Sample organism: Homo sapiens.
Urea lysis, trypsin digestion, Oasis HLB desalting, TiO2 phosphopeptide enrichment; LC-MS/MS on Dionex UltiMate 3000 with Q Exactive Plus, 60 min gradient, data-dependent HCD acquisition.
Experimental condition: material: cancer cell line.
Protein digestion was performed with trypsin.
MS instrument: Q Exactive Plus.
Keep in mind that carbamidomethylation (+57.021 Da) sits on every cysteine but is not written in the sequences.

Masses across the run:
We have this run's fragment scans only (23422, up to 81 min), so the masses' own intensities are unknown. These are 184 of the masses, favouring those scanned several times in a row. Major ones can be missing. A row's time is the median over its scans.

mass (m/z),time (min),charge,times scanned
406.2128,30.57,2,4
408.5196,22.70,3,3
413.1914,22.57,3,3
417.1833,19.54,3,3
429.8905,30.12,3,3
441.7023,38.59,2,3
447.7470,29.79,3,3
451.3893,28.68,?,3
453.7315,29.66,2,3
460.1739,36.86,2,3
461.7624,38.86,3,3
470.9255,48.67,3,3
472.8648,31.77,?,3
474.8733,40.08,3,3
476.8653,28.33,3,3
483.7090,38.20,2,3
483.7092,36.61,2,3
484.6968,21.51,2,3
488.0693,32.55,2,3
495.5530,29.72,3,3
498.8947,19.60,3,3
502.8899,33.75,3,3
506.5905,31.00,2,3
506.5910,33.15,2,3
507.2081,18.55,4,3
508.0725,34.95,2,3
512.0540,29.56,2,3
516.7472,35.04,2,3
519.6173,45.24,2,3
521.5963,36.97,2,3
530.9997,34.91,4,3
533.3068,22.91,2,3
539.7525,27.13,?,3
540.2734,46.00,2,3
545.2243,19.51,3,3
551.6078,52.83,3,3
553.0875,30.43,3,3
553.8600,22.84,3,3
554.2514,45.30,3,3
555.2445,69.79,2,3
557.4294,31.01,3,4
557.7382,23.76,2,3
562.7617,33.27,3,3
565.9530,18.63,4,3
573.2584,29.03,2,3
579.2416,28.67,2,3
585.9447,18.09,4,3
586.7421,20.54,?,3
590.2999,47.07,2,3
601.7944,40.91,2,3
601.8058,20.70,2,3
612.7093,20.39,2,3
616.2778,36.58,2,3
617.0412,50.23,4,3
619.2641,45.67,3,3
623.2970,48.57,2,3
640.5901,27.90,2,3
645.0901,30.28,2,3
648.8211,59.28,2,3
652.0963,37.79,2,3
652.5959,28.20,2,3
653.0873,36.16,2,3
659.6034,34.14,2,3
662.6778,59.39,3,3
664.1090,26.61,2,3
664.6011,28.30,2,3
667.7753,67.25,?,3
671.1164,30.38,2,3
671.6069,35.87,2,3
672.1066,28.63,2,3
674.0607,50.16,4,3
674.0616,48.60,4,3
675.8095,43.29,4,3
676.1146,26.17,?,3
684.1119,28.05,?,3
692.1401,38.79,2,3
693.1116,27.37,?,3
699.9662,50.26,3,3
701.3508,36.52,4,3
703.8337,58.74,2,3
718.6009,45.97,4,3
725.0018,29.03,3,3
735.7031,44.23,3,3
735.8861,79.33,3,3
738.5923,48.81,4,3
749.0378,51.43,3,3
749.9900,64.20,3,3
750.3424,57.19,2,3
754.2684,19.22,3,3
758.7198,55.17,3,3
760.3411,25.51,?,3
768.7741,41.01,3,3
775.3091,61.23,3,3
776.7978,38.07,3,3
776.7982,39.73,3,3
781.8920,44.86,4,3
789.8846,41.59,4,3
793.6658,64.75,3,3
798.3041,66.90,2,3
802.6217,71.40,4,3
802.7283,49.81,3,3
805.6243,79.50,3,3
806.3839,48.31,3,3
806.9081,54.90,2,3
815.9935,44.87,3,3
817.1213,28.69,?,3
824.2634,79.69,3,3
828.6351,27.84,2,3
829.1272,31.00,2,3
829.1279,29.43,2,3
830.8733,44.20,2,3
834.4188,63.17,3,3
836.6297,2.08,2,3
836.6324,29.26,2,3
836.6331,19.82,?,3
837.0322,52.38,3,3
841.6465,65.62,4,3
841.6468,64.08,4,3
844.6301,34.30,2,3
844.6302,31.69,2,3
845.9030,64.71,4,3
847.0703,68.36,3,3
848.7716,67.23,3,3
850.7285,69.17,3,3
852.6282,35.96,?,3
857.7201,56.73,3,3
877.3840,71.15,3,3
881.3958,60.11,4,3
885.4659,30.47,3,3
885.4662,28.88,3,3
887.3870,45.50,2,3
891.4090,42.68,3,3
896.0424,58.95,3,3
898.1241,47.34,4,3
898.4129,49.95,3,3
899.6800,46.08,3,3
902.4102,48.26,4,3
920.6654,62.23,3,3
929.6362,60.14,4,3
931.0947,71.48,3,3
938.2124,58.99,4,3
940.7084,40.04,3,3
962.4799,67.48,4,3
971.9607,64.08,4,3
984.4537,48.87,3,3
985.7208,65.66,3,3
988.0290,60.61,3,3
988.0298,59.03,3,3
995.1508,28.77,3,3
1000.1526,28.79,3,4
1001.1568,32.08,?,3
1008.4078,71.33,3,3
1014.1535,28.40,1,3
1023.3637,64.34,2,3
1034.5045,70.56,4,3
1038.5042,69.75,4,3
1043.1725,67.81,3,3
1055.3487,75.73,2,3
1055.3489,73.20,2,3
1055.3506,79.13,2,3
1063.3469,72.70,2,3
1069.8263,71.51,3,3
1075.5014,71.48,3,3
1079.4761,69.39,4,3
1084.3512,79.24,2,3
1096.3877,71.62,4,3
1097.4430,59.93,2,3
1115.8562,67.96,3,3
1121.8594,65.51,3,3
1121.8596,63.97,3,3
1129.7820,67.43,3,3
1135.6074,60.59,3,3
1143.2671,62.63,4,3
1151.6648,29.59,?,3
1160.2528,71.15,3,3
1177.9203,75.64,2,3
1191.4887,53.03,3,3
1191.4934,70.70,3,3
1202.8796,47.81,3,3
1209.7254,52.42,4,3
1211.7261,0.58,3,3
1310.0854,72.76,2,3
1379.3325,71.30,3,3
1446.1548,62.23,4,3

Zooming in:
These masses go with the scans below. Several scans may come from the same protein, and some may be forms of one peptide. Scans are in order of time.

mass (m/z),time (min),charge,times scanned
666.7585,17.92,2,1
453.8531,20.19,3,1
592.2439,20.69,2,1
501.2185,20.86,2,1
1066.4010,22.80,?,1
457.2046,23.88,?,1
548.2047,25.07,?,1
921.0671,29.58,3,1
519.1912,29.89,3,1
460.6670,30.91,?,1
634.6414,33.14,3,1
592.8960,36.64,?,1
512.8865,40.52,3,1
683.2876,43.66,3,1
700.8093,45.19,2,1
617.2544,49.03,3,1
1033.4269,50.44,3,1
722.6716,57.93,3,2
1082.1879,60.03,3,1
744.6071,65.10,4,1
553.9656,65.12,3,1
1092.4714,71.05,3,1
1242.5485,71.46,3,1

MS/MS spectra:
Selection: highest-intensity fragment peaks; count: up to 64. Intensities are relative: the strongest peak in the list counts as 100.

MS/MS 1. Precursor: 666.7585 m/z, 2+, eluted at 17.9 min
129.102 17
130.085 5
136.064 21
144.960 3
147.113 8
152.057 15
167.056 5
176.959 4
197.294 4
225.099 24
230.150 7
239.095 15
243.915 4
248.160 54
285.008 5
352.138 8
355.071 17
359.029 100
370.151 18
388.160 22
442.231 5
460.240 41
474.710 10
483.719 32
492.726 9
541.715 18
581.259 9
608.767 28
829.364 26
Interpreted peaks: 147.113: y1+ | 248.160: y2+ | 460.240: y4+ | 541.715: y10++ | 388.160: b3+ | 129.102: y1-H2O+ | 130.085: y1-NH3+ | 230.150: y2-H2O+ | 442.231: y4-H2O+ | 492.726: y10-H3PO4++ | 370.151: b3-H2O+
Best match: YSHSGSSS[Phospho]PDTK
Confidence: moderate, 65%
Not ruled out: YSHSGS[Phospho]SSPDTK [very low, 10%]; YSHSGSS[Phospho]SPDTK [very low, 5%]; YSHS[Phospho]GSSSPDTK [very low, 5%]
From: Serine/arginine repetitive matrix protein 2 (SRRM2, Q9UQ35)

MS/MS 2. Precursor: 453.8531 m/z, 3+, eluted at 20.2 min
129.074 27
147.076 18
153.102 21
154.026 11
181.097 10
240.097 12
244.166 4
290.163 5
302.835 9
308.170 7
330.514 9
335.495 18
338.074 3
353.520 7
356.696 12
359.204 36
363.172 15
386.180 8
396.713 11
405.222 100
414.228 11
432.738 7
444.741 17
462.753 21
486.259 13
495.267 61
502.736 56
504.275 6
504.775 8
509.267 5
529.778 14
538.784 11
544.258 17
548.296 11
Interpreted peaks: 359.204: y3+ | 502.736: y8++ | 335.495: y8+++ | 356.696: y6-H3PO4++ | 405.222: y7-H3PO4++ | 544.258: y9-H3PO4++ | 338.074: b3-H2O+ | 147.076: a2+
Best match: SST[Phospho]PPRQS[Phospho]PSR
Confidence: low, 55%
Not ruled out: SS[Phospho]TPPRQS[Phospho]PSR [very low, 15%]; S[Phospho]STPPRQS[Phospho]PSR [very low, 15%]; SS[Phospho]T[Phospho]PPRQSPSR [very low, 5%]
From: Serine/arginine repetitive matrix protein 2 (SRRM2, Q9UQ35)

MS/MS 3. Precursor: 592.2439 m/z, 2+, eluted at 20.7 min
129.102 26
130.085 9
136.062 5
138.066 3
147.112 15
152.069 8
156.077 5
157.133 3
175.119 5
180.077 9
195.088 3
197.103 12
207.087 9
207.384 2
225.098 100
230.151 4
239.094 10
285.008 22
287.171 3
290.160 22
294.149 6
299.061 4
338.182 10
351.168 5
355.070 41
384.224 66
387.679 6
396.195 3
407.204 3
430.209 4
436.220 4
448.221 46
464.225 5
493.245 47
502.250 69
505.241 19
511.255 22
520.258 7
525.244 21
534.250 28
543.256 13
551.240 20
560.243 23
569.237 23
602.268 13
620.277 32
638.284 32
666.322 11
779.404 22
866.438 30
Interpreted peaks: 147.112: y1+ | 294.149: y2+ | 351.168: y3+ | 448.221: y4+ | 225.098: b2+ | 338.182: b3+ | 129.102: y1-H2O+ | 130.085: y1-NH3+ | 230.151: y2-CH4SO+ | 287.171: y3-CH4SO+ | 384.224: y4-CH4SO+ | 430.209: y4-H2O+ | 207.087: b2-H2O+ | 407.204: b4-H3PO4+ | 464.225: b5-H3PO4+ | 638.284: b7-H3PO4+ | 197.103: a2+ | 543.256: parent-H3PO4++ | 560.243: parent-CH4SO++
Best match: HSLS[Phospho]GSSPGM[Oxidation]K
Confidence: low, 60%
Not ruled out: HSLSGSS[Phospho]PGM[Oxidation]K [very low, 30%]; HSLSGS[Phospho]SPGM[Oxidation]K [very low, 10%]
From: Serine/arginine repetitive matrix protein 2 (SRRM2, Q9UQ35)

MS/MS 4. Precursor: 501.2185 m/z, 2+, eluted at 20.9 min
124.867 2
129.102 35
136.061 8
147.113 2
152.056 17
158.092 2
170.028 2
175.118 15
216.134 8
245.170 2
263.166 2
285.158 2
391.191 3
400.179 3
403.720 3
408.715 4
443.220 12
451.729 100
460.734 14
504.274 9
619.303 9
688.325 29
Interpreted peaks: 175.118: y1+ | 391.191: y3+ | 504.274: y4+ | 619.303: y5+ | 216.134: b2+ | 158.092: y1-NH3+ | 688.325: y6-H3PO4+ | 408.715: y7-H3PO4++ | 285.158: b3-H3PO4+ | 400.179: b4-H3PO4+
Best match: SKS[Phospho]DLSER
Confidence: very high, 99%
From: Protein FAM110A (FAM110A, Q9BQ89)

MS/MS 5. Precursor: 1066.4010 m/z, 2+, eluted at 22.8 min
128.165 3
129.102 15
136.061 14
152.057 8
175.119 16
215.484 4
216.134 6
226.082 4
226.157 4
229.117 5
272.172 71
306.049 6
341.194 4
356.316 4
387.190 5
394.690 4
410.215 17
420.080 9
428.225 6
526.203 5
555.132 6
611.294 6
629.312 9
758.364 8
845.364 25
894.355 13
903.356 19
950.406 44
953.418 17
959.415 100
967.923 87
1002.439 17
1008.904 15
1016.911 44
Interpreted peaks: 175.119: y1+ | 272.172: y2+ | 526.203: y4+ | 229.117: b2+ | 387.190: b4+ | 758.364: b7+ | 1002.439: b9+ | 341.194: y3-H3PO4+ | 428.225: y4-H3PO4+ | 903.356: y8-H3PO4+
Best match: IDASKNEEDEGHS[Phospho]NSS[Phospho]PR
Confidence: high, 90%
Not ruled out: IDASKNEEDEGHSNS[Phospho]S[Phospho]PR [very low, 5%]
From: Heterogeneous nuclear ribonucleoprotein D0 (HNRNPD, Q14103)

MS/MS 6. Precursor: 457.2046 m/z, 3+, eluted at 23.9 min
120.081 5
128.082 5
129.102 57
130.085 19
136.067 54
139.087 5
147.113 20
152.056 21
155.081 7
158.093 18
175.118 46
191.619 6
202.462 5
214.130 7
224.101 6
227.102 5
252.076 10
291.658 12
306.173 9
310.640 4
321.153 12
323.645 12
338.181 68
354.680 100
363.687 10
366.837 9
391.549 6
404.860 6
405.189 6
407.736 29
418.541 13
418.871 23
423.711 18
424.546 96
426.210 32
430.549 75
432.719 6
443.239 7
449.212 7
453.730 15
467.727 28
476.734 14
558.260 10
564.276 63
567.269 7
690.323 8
Interpreted peaks: 175.118: y1+ | 338.181: y2+ | 564.276: y4+ | 214.130: b2+ | 426.210: b4+ | 291.658: b5++ | 158.093: y1-NH3+ | 321.153: y2-NH3+ | 449.212: y3-H2O+ | 690.323: y6-H3PO4+ | 423.711: y7-H3PO4++ | 558.260: y10-H3PO4++ | 354.680: b7-H3PO4++ | 467.727: b9-H3PO4++ | 424.546: parent-H3PO4+++ | 155.081: int(GP) | 227.102: int(PE)
Best match: RGPDRGS[Phospho]PEYR
Confidence: very high, 98%
From: CCAAT/enhancer-binding protein delta (CEBPD, P49716)

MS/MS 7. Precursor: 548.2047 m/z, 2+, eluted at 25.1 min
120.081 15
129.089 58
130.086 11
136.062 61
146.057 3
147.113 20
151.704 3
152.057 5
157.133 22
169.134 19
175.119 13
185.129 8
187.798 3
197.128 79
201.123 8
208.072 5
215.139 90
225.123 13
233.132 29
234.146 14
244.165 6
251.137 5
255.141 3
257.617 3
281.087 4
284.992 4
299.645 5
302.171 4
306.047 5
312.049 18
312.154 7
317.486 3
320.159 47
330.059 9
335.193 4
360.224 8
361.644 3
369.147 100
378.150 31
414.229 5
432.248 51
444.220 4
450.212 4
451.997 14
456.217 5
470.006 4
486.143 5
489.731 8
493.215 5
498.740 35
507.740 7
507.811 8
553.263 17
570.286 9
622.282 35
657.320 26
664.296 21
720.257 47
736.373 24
Interpreted peaks: 147.113: y1+ | 234.146: y2+ | 335.193: y3+ | 432.248: y4+ | 130.086: y1-NH3+ | 414.229: y4-H2O+ | 251.137: y5-H3PO4++ | 378.150: y7-H3PO4++ | 225.123: b2-H2O+ | 312.154: b3-H3PO4+ | 215.139: a2+
Best match: EIS[Phospho]SS[Phospho]PTSK
Confidence: low, 55%
Not ruled out: EISS[Phospho]S[Phospho]PTSK [very low, 20%]; EIS[Phospho]S[Phospho]SPTSK [very low, 20%]
From: Serine/arginine repetitive matrix protein 2 (SRRM2, Q9UQ35)

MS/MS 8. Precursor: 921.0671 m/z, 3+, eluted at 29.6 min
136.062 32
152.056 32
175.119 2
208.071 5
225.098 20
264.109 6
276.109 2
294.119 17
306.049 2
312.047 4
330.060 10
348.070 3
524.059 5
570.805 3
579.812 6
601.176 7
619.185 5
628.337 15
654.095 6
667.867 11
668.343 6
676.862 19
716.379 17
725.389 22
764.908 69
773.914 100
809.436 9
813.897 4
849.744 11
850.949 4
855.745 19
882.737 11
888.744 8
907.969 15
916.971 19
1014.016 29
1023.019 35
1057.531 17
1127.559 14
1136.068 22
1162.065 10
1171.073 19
Interpreted peaks: 175.119: y1+ | 579.812: y10++ | 628.337: y11++ | 676.862: y12++ | 725.389: y13++ | 773.914: y14++ | 809.436: y15++ | 916.971: y17++ | 1023.019: y19++ | 225.098: b2+ | 570.805: y10-H2O++ | 668.343: y12-NH3++ | 716.379: y13-H2O++ | 764.908: y14-H2O++ | 850.949: y16-H2O++ | 907.969: y17-H2O++ | 1014.016: y19-H2O++ | 1057.531: y20-H3PO4++ | 294.119: b3-H3PO4+ | 619.185: b6-H3PO4+
Best match: SHS[Phospho]GTS[Phospho]PDNTAPPPPPPRPQPSHSR
Confidence: moderate, 70%
Not ruled out: SHS[Phospho]GTSPDNT[Phospho]APPPPPPRPQPSHSR [very low, 15%]; SHSGT[Phospho]S[Phospho]PDNTAPPPPPPRPQPSHSR [very low, 10%]
From: RalBP1-associated Eps domain-containing protein 1 (REPS1, Q96D71)

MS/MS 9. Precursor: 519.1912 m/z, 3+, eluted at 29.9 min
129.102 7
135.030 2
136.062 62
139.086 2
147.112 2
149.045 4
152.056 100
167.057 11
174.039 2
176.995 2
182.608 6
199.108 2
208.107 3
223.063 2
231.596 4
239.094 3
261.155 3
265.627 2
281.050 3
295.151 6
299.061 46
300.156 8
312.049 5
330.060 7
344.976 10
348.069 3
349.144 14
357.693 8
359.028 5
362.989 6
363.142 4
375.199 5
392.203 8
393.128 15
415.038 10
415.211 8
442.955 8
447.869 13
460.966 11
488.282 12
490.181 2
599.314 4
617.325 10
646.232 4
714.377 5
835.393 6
Interpreted peaks: 147.112: y1+ | 261.155: y2+ | 375.199: y3+ | 488.282: y4+ | 617.325: y5+ | 714.377: y6+ | 357.693: y6++ | 129.102: y1-H2O+ | 599.314: y5-H2O+ | 392.203: y7-H3PO4++ | 393.128: b3-H3PO4+ | 490.181: b4-H3PO4+
Best match: S[Phospho]RS[Phospho]PSS[Phospho]PELNNK
Confidence: high, 90%
Not ruled out: S[Phospho]RS[Phospho]PS[Phospho]SPELNNK [very low, 5%]
From: Serine/arginine repetitive matrix protein 2 (SRRM2, Q9UQ35)

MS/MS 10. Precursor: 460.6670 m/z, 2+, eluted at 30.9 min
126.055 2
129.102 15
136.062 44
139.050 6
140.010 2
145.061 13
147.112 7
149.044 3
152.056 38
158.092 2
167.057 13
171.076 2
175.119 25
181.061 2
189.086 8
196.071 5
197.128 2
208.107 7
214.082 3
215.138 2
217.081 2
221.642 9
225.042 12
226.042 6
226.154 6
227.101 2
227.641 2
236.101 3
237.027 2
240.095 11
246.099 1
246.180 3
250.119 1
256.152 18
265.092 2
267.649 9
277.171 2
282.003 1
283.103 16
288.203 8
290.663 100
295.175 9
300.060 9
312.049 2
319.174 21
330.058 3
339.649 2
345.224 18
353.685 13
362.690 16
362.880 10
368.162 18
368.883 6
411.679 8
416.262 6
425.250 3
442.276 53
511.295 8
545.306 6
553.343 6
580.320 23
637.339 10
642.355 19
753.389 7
Interpreted peaks: 175.119: y1+ | 288.203: y2+ | 345.224: y3+ | 442.276: y4+ | 221.642: y4++ | 145.061: b2+ | 158.092: y1-NH3+ | 425.250: y4-NH3+ | 511.295: y5-H3PO4+ | 256.152: y5-H3PO4++ | 339.649: y6-H3PO4++ | 368.162: y7-H3PO4++ | 214.082: b3-H3PO4+ | 411.679: parent-H3PO4++
Best match: SGS[Phospho]S[Phospho]PGLR
Confidence: very high, 98%
From: Serine/arginine repetitive matrix protein 2 (SRRM2, Q9UQ35)

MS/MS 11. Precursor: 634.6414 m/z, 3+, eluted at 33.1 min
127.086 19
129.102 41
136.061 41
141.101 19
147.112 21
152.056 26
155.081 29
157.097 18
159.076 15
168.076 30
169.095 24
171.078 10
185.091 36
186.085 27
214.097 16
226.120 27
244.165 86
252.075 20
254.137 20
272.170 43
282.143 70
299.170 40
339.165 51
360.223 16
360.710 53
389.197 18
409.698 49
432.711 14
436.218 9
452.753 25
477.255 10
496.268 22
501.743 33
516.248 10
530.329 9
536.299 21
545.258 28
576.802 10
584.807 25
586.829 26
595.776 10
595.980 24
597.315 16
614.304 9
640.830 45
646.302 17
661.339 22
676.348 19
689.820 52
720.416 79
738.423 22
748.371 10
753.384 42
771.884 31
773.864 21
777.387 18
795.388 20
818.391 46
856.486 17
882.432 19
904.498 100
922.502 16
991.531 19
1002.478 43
Interpreted peaks: 147.112: y1+ | 244.165: y2+ | 818.391: y7+ | 409.698: y7++ | 1002.478: y9+ | 501.743: y9++ | 545.258: y10++ | 595.776: y11++ | 646.302: y12++ | 689.820: y13++ | 773.864: y15++ | 186.085: b2+ | 299.170: b3+ | 129.102: y1-H2O+ | 157.097: y3-H3PO4++ | 720.416: y7-H3PO4+ | 360.710: y7-H3PO4++ | 904.498: y9-H3PO4+ | 452.753: y9-H3PO4++ | 991.531: y10-H3PO4+ | 496.268: y10-H3PO4++ | 597.315: y12-H3PO4++ | 640.830: y13-H3PO4++ | 676.348: y14-H3PO4++ | 753.384: y16-H3PO4++ | 168.076: b2-H2O+ | 282.143: b3-NH3+ | 339.165: b4-NH3+ | 436.218: b5-NH3+ | 882.432: b10-H2O+ | 127.086: int(GP-CO) | 141.101: int(PA-CO) | 155.081: int(GP) | 159.076: int(AS) | 169.095: int(PA) | 185.091: int(SP) | 226.120: int(GPA)
Best match: QGLGPASTTSPSPGPRS[Phospho]PK
Confidence: very high, 99%
From: Rho GTPase-activating protein 4 (ARHGAP4, P98171)

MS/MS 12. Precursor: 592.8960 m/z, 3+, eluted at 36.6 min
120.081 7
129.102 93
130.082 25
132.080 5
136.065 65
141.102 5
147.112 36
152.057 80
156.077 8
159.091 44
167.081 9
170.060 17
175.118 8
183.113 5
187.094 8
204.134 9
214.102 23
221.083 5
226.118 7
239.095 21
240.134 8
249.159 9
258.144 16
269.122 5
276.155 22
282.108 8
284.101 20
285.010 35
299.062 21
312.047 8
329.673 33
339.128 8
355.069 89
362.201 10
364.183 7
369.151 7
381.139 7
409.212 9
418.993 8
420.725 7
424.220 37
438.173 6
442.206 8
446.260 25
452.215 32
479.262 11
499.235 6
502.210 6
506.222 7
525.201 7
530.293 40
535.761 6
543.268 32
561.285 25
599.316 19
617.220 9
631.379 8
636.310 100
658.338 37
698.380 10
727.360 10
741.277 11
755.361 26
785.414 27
Interpreted peaks: 147.112: y1+ | 276.155: y2+ | 446.260: y4+ | 561.285: y5+ | 658.338: y6+ | 329.673: y6++ | 369.151: b4+ | 129.102: y1-H2O+ | 258.144: y2-H2O+ | 727.360: y7-H3PO4+ | 364.183: y7-H3PO4++ | 420.725: y8-H3PO4++ | 438.173: b5-H3PO4+ | 525.201: b6-H3PO4+ | 741.277: b8-H3PO4+ | 617.220: b12-H3PO4++
Best match: SSGHS[Phospho]SSELS[Phospho]PDAVEK
Confidence: low, 40%
Not ruled out: SSGHSSS[Phospho]ELS[Phospho]PDAVEK [very low, 30%]; SSGHSS[Phospho]SELS[Phospho]PDAVEK [very low, 20%]
From: Serine/arginine repetitive matrix protein 2 (SRRM2, Q9UQ35)

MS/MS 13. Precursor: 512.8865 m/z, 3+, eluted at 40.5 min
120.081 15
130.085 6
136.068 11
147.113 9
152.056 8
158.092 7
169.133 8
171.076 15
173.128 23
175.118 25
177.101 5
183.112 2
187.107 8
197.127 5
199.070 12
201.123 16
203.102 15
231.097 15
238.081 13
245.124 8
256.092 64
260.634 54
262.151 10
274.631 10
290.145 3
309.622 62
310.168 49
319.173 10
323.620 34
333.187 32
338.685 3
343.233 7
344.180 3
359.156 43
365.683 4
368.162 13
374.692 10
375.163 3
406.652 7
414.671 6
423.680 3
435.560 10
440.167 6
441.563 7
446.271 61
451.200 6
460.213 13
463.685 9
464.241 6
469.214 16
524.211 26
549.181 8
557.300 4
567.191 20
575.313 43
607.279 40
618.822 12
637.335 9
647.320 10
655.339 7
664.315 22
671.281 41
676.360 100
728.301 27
Interpreted peaks: 175.118: y1+ | 262.151: y2+ | 333.187: y3+ | 446.271: y4+ | 575.313: y5+ | 676.360: y6+ | 338.685: y6++ | 158.092: y1-NH3+ | 245.124: y2-NH3+ | 557.300: y5-H2O+ | 567.191: b5-H3PO4+ | 344.180: int(TEL)
Best match: SRSS[Phospho]S[Phospho]PVTELASR
Confidence: very low, 35%
Not ruled out: S[Phospho]RSSS[Phospho]PVTELASR [very low, 25%]; SRS[Phospho]SS[Phospho]PVTELASR [very low, 20%]; S[Phospho]RSS[Phospho]SPVTELASR [very low, 5%]
From: Serine/arginine repetitive matrix protein 2 (SRRM2, Q9UQ35)

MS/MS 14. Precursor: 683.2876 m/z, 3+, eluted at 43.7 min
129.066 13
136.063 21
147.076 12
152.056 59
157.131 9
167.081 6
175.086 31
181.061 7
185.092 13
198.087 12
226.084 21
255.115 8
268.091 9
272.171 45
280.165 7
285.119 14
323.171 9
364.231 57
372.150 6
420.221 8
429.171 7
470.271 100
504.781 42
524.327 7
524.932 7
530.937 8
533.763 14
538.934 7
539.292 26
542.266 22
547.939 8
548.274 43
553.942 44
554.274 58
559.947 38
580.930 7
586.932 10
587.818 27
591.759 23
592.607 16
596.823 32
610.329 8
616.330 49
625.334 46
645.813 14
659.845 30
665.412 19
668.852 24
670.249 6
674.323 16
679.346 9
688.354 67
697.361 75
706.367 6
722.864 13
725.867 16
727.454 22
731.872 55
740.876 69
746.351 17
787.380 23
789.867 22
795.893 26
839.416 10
Interpreted peaks: 272.171: y2+ | 727.454: y6+ | 364.231: y6++ | 470.271: y8++ | 645.813: y11++ | 674.323: y12++ | 746.351: y14++ | 789.867: y15++ | 524.327: y4-NH3+ | 504.781: y9-H3PO4++ | 596.823: y11-H3PO4++ | 625.334: y12-H3PO4++ | 668.852: y13-H3PO4++ | 697.361: y14-H3PO4++ | 740.876: y15-H3PO4++ | 372.150: b4-H3PO4+
Best match: S[Phospho]SSQSGSGPSS[Phospho]PDSVLRPR
Confidence: low, 45%
Not ruled out: SS[Phospho]SQSGSGPSS[Phospho]PDSVLRPR [very low, 30%]; SSS[Phospho]QSGSGPSS[Phospho]PDSVLRPR [very low, 20%]
From: Leucine-rich repeat and calponin homology domain-containing protein 4 (LRCH4, O75427)

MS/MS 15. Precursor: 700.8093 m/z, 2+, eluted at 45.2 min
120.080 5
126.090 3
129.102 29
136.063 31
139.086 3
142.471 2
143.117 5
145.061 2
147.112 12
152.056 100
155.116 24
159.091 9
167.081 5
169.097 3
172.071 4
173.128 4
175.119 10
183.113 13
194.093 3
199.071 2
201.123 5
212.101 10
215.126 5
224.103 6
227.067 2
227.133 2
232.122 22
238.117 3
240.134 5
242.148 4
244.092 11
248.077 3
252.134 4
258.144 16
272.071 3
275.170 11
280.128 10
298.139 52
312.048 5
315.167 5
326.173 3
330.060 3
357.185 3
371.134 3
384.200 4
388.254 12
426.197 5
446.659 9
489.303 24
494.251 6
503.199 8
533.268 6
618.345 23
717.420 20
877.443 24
Interpreted peaks: 147.112: y1+ | 275.170: y2+ | 388.254: y3+ | 489.303: y4+ | 618.345: y5+ | 877.443: y7+ | 129.102: y1-H2O+ | 258.144: y2-NH3+ | 494.251: y8-H2O++ | 183.113: b2-H3PO4+ | 298.139: b3-H3PO4+ | 426.197: b4-H3PO4+
Best match: S[Phospho]LDQCVETLQK
Confidence: very high, 99%
From: Zinc finger CCCH-type with G patch domain-containing protein (ZGPAT, Q8N5A5)

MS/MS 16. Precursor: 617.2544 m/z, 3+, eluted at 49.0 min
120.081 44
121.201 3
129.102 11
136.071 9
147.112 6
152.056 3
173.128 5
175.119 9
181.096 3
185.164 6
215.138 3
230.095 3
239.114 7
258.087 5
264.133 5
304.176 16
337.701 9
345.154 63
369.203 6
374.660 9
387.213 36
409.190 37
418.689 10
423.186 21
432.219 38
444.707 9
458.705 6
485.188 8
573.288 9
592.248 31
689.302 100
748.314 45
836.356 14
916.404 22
Interpreted peaks: 147.112: y1+ | 432.219: y6+ | 592.248: y7+ | 689.302: y8+ | 345.154: y8++ | 418.689: y9++ | 304.176: b2+ | 485.188: b3+ | 129.102: y1-H2O+ | 387.213: b3-H3PO4+ | 748.314: b6-H3PO4+ | 374.660: b6-H3PO4++ | 423.186: b7-H3PO4++ | 916.404: b8-H3PO4+ | 458.705: b8-H3PO4++ | 230.095: int(PC-CO) | 258.087: int(PC) | 120.081: immonium F
Best match: RFT[Phospho]PPS[Phospho]PAFPCGGGGGK
Confidence: very high, 99%
From: Runt-related transcription factor 3 (RUNX3, Q13761)

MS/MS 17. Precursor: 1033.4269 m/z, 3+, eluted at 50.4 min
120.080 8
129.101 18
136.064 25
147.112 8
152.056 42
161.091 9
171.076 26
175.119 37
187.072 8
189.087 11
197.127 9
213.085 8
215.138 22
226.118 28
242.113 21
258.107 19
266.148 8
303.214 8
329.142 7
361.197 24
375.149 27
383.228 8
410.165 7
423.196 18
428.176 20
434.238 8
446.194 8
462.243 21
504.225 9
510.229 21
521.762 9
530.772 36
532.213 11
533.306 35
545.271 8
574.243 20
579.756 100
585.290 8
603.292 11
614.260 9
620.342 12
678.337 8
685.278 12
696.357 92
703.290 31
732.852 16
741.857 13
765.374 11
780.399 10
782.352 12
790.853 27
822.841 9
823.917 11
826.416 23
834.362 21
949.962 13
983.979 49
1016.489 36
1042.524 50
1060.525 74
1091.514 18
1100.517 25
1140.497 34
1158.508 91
Interpreted peaks: 175.119: y1+ | 361.197: y2+ | 462.243: y3+ | 696.357: y5+ | 1158.508: y9+ | 579.756: y9++ | 189.087: b2+ | 375.149: b4+ | 446.194: b5+ | 574.243: b6+ | 703.290: b7+ | 678.337: y5-H2O+ | 765.374: y6-H3PO4+ | 1060.525: y9-H3PO4+ | 1140.497: y9-H2O+ | 530.772: y9-H3PO4++ | 614.260: y10-H3PO4++ | 790.853: y13-H3PO4++ | 834.362: y14-H3PO4++ | 171.076: b2-H2O+ | 242.113: b3-H2O+ | 428.176: b5-H2O+ | 685.278: b7-H2O+ | 161.091: a2+ | 187.072: int(AD) | 197.127: int(PV) | 226.118: int(PQ) | 258.107: int(QE) | 329.142: int(AQE) | 383.228: int(PVVS) | 532.213: int(PAS[Phospho]PV)
Best match: TSADAQEPAS[Phospho]PVVSPQQS[Phospho]PPTS[Phospho]PHTWR
Confidence: moderate, 75%
Not ruled out: TSADAQEPASPVVS[Phospho]PQQS[Phospho]PPTS[Phospho]PHTWR [very low, 15%]; TSADAQEPAS[Phospho]PVVS[Phospho]PQQSPPTS[Phospho]PHTWR [very low, 5%]
From: RalBP1-associated Eps domain-containing protein 1 (REPS1, Q96D71)

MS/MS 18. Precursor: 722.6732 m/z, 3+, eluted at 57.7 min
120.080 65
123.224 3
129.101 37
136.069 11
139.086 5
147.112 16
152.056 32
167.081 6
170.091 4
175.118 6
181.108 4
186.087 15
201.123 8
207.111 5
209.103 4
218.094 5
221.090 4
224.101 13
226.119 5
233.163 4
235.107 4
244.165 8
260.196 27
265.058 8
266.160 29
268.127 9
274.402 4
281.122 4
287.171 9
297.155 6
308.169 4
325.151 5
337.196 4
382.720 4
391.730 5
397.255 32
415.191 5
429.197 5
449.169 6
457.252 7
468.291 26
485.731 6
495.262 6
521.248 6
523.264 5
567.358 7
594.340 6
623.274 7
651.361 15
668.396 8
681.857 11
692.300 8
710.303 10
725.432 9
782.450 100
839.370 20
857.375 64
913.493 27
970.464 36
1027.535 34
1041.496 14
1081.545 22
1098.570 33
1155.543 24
Interpreted peaks: 260.196: y2+ | 397.255: y3+ | 468.291: y4+ | 567.358: y5+ | 725.432: y7+ | 782.450: y8+ | 391.730: y8++ | 913.493: y9+ | 457.252: y9++ | 1027.535: y10+ | 1098.570: y11+ | 265.058: b2+ | 382.720: y8-H2O++ | 1081.545: y11-NH3+ | 167.081: b2-H3PO4+ | 268.127: b3-H3PO4+ | 325.151: b4-H3PO4+ | 623.274: b7-H3PO4+ | 710.303: b8-H3PO4+ | 857.375: b9-H3PO4+ | 970.464: b10-H3PO4+ | 1041.496: b11-H3PO4+ | 1155.543: b12-H3PO4+ | 181.108: int(AH-CO) | 186.087: int(AN) | 201.123: int(TV) | 207.111: int(SF-CO) | 209.103: int(AH) | 235.107: int(SF) | 266.160: int(HK) | 308.169: int(VAH) | 337.196: int(AHK) | 120.080: immonium F
Best match: S[Phospho]PTGPSNSFLANMGGTVAHKI
Confidence: very high, 98%
From: Splicing factor 45 (RBM17, Q96I25)

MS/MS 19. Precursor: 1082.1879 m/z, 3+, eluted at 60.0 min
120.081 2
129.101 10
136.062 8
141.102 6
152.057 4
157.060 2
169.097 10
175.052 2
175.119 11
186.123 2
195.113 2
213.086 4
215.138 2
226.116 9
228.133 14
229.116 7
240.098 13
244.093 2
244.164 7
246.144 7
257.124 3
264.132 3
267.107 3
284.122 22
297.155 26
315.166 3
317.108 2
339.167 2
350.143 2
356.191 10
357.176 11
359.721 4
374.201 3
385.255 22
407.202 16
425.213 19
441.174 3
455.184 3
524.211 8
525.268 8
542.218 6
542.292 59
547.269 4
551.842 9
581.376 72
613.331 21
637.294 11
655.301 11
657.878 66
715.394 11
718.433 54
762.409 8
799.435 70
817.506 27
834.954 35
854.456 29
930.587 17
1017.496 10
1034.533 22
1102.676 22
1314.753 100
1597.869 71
Interpreted peaks: 175.119: y1+ | 385.255: y3+ | 581.376: y5+ | 718.433: y6+ | 359.721: y6++ | 817.506: y7+ | 930.587: y8+ | 1102.676: y10+ | 551.842: y10++ | 1314.753: y12+ | 657.878: y12++ | 715.394: y13++ | 1597.869: y15+ | 799.435: y15++ | 834.954: y16++ | 157.060: b2-H2O+ | 244.093: b3-H2O+ | 141.102: int(AP-CO) | 169.097: int(AP) | 213.086: int(DP) | 215.138: int(LT) | 228.133: int(NI) | 284.122: int(PAD) | 297.155: int(SNI-H2O) | 315.166: int(SNI) | 317.108: int(DSN) | 524.211: int(QT[Phospho]LT) | 120.081: immonium F
Best match: SSSSQT[Phospho]LTQFDSNIAPADPDTAIVHPVPIR
Confidence: very low, 20%
Not ruled out: SSSS[Phospho]QTLTQFDSNIAPADPDTAIVHPVPIR [very low, 15%]; S[Phospho]SSSQTLTQFDSNIAPADPDTAIVHPVPIR [very low, 15%]; SS[Phospho]SSQTLTQFDSNIAPADPDTAIVHPVPIR [very low, 10%]
From: RalBP1-associated Eps domain-containing protein 1 (REPS1, Q96D71), if the peptide is right

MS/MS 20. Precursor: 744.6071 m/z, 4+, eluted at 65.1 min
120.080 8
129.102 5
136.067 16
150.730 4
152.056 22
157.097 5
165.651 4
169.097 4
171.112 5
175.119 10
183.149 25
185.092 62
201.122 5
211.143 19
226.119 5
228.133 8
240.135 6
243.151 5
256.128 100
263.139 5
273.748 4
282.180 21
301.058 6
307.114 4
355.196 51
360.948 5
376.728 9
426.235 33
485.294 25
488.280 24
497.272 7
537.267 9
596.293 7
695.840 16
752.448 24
Interpreted peaks: 175.119: y1+ | 485.294: y4+ | 243.151: y4++ | 752.448: y7+ | 376.728: y7++ | 537.267: y10++ | 185.092: b2+ | 256.128: b3+ | 355.196: b4+ | 426.235: b5+ | 497.272: b6+ | 488.280: y10-H3PO4++ | 157.097: a2+ | 228.133: a3+ | 169.097: int(AP) | 171.112: int(AV) | 183.149: int(PL-CO) | 211.143: int(PL) | 240.135: int(AAP) | 282.180: int(APL)
Best match: [Acetyl]-AAAVAAPLAAGGEEAAATTS[Phospho]VPGS[Phospho]PGLPGRR
Confidence: low, 55%
Not ruled out: [Acetyl]-AAAVAAPLAAGGEEAAATT[Phospho]SVPGS[Phospho]PGLPGRR [very low, 20%]; [Acetyl]-AAAVAAPLAAGGEEAAAT[Phospho]TSVPGS[Phospho]PGLPGRR [very low, 15%]
From: Leucine-rich repeat and calponin homology domain-containing protein 4 (LRCH4, O75427)

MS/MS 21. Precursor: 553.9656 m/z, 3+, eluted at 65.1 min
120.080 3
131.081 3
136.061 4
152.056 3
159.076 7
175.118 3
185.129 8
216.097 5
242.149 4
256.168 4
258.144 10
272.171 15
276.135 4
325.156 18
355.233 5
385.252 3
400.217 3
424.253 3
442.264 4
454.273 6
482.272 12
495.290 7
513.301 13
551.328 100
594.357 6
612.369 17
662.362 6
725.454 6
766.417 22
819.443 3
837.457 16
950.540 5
Interpreted peaks: 175.118: y1+ | 272.171: y2+ | 385.252: y3+ | 325.156: y5++ | 159.076: b2+ | 258.144: b3+ | 442.264: b5+ | 513.301: b6+ | 612.369: b7+ | 725.454: b8+ | 454.273: y4-H3PO4+ | 551.328: y5-H3PO4+ | 766.417: y7-H3PO4+ | 837.457: y8-H3PO4+ | 950.540: y9-H3PO4+ | 424.253: b5-H2O+ | 495.290: b6-H2O+ | 594.357: b7-H2O+ | 131.081: a2+ | 185.129: int(LA) | 216.097: int(SQ) | 242.149: int(AAV) | 355.233: int(VLAA) | 400.217: int(LASQ)
Best match: TGVLAAVLASQPS[Phospho]IPR
Confidence: very high, 99%
From: RalBP1-associated Eps domain-containing protein 1 (REPS1, Q96D71)

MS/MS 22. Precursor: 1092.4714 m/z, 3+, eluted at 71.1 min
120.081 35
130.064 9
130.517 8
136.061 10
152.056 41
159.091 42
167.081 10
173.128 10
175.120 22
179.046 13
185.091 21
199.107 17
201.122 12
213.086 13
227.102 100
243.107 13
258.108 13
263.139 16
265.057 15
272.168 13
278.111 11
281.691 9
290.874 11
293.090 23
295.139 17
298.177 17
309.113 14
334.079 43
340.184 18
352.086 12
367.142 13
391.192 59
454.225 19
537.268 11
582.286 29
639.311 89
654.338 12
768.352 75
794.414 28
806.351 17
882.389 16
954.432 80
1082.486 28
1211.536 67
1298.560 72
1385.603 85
Interpreted peaks: 175.120: y1+ | 391.192: y3+ | 639.311: y5+ | 768.352: y6+ | 954.432: y7+ | 1082.486: y8+ | 1211.536: y9+ | 1298.560: y10+ | 1385.603: y11+ | 265.057: b2+ | 352.086: b3+ | 167.081: b2-H3PO4+ | 334.079: b3-H2O+ | 173.128: int(SL-CO) | 185.091: int(PS) | 199.107: int(PE-CO) | 201.122: int(SL) | 227.102: int(PE) | 243.107: int(NQ) | 258.108: int(EQ) | 298.177: int(PSL) | 340.184: int(PEL) | 582.286: int(PELNQ) | 120.081: immonium F | 159.091: immonium W
Best match: S[Phospho]PSMPSLNQTWPELNQSSEQWETFSER
Confidence: low, 60%
Not ruled out: SPS[Phospho]MPSLNQTWPELNQSSEQWETFSER [very low, 20%]; SPSMPS[Phospho]LNQTWPELNQSSEQWETFSER [very low, 5%]
From: RalBP1-associated Eps domain-containing protein 1 (REPS1, Q96D71)

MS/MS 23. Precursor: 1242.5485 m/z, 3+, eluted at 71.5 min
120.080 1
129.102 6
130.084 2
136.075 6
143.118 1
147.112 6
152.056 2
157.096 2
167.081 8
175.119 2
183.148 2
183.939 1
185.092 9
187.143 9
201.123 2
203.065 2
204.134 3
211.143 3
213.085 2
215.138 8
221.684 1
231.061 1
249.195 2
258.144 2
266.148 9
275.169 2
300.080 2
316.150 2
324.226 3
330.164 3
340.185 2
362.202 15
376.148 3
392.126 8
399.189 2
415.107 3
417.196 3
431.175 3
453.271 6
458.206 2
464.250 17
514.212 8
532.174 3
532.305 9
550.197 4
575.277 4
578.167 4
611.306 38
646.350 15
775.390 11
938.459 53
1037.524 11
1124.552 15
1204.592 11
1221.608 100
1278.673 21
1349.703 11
Interpreted peaks: 147.112: y1+ | 275.169: y2+ | 362.202: y3+ | 532.305: y5+ | 646.350: y6+ | 775.390: y7+ | 938.459: y8+ | 1037.524: y9+ | 1124.552: y10+ | 1221.608: y11+ | 611.306: y11++ | 215.138: b2+ | 330.164: b3+ | 417.196: b4+ | 129.102: y1-H2O+ | 130.084: y1-NH3+ | 258.144: y2-NH3+ | 1204.592: y11-NH3+ | 399.189: b4-H2O+ | 514.212: b5-H2O+ | 187.143: a2+ | 157.096: int(PS-CO) | 167.081: int(PS-H2O) | 183.148: int(PL-CO) | 185.092: int(PS) | 201.123: int(LS) | 203.065: int(DS) | 211.143: int(PL) | 231.061: int(DD) | 316.150: int(LDS) | 324.226: int(PLL) | 431.175: int(LDSD) | 453.271: int(PLLE) | 136.075: immonium Y
Best match: TLDSDIS[Phospho]CPLLESDLAYSDDDVPSVYENGLSQK
Confidence: low, 40%
Not ruled out: TLDSDISCPLLESDLAYS[Phospho]DDDVPSVYENGLSQK [very low, 25%]; TLDSDISCPLLES[Phospho]DLAYSDDDVPSVYENGLSQK [very low, 15%]
From: ATPase family AAA domain-containing protein 2 (ATAD2, Q6PL18), if the peptide is right

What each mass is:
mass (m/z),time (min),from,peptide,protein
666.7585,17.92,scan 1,YSHSGSSS[Phospho]PDTK (site uncertain),SRRM2
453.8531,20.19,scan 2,SST[Phospho]PPRQS[Phospho]PSR (site uncertain),SRRM2
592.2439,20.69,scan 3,HSLS[Phospho]GSSPGM[Oxidation]K (site uncertain),SRRM2
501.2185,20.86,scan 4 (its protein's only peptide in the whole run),SKS[Phospho]DLSER,FAM110A (rests on one peptide)
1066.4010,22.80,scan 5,IDASKNEEDEGHS[Phospho]NSS[Phospho]PR (site uncertain),HNRNPD
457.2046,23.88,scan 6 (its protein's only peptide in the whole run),RGPDRGS[Phospho]PEYR,CEBPD (rests on one peptide)
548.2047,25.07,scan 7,EIS[Phospho]SS[Phospho]PTSK (site uncertain),SRRM2
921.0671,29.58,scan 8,SHS[Phospho]GTS[Phospho]PDNTAPPPPPPRPQPSHSR (site uncertain),REPS1
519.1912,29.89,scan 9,S[Phospho]RS[Phospho]PSS[Phospho]PELNNK (site uncertain),SRRM2
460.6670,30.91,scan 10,SGS[Phospho]S[Phospho]PGLR,SRRM2
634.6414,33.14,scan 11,QGLGPASTTSPSPGPRS[Phospho]PK,ARHGAP4
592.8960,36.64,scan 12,SSGHS[Phospho]SSELS[Phospho]PDAVEK (site uncertain),SRRM2
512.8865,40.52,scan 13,SRSS[Phospho]S[Phospho]PVTELASR (site uncertain),SRRM2
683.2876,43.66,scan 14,S[Phospho]SSQSGSGPSS[Phospho]PDSVLRPR (site uncertain),LRCH4
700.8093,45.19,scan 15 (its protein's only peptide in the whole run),S[Phospho]LDQCVETLQK,ZGPAT (rests on one peptide)
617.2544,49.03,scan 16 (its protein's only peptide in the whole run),RFT[Phospho]PPS[Phospho]PAFPCGGGGGK,RUNX3 (rests on one peptide)
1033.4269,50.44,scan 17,TSADAQEPAS[Phospho]PVVSPQQS[Phospho]PPTS[Phospho]PHTWR (site uncertain),REPS1
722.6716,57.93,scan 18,S[Phospho]PTGPSNSFLANMGGTVAHKI,RBM17
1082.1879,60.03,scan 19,SSSSQT[Phospho]LTQFDSNIAPADPDTAIVHPVPIR (only a guess),"REPS1, if the peptide is right"
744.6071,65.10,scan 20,[Acetyl]-AAAVAAPLAAGGEEAAATTS[Phospho]VPGS[Phospho]PGLPGRR (site uncertain),LRCH4
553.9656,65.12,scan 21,TGVLAAVLASQPS[Phospho]IPR,REPS1
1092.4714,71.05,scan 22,S[Phospho]PSMPSLNQTWPELNQSSEQWETFSER (site uncertain),REPS1
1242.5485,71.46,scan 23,TLDSDIS[Phospho]CPLLESDLAYSDDDVPSVYENGLSQK (only a guess),"ATAD2, if the peptide is right"

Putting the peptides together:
- Scans 1, 2, 3, 7, 9, 10, 12 and 13: 8 peptides of Serine/arginine repetitive matrix protein 2 (SRRM2, Q9UQ35). These scans cover residues 452-460, 901-911, 967-978, 1099-1111, 1378-1393, 1441-1448, 1457-1467 and 1497-1508 of its 2752 residues.
- Scans 8, 17, 21 and 22: 4 peptides of RalBP1-associated Eps domain-containing protein 1 (REPS1, Q96D71). These scans cover residues 153-179, 401-427, 535-559 and 724-739 of its 796 residues. Scan 19 may belong here too.
- Scans 14 and 20: 2 peptides of Leucine-rich repeat and calponin homology domain-containing protein 4 (LRCH4, O75427). These scans cover residues 2-32 and 511-529 of its 683 residues.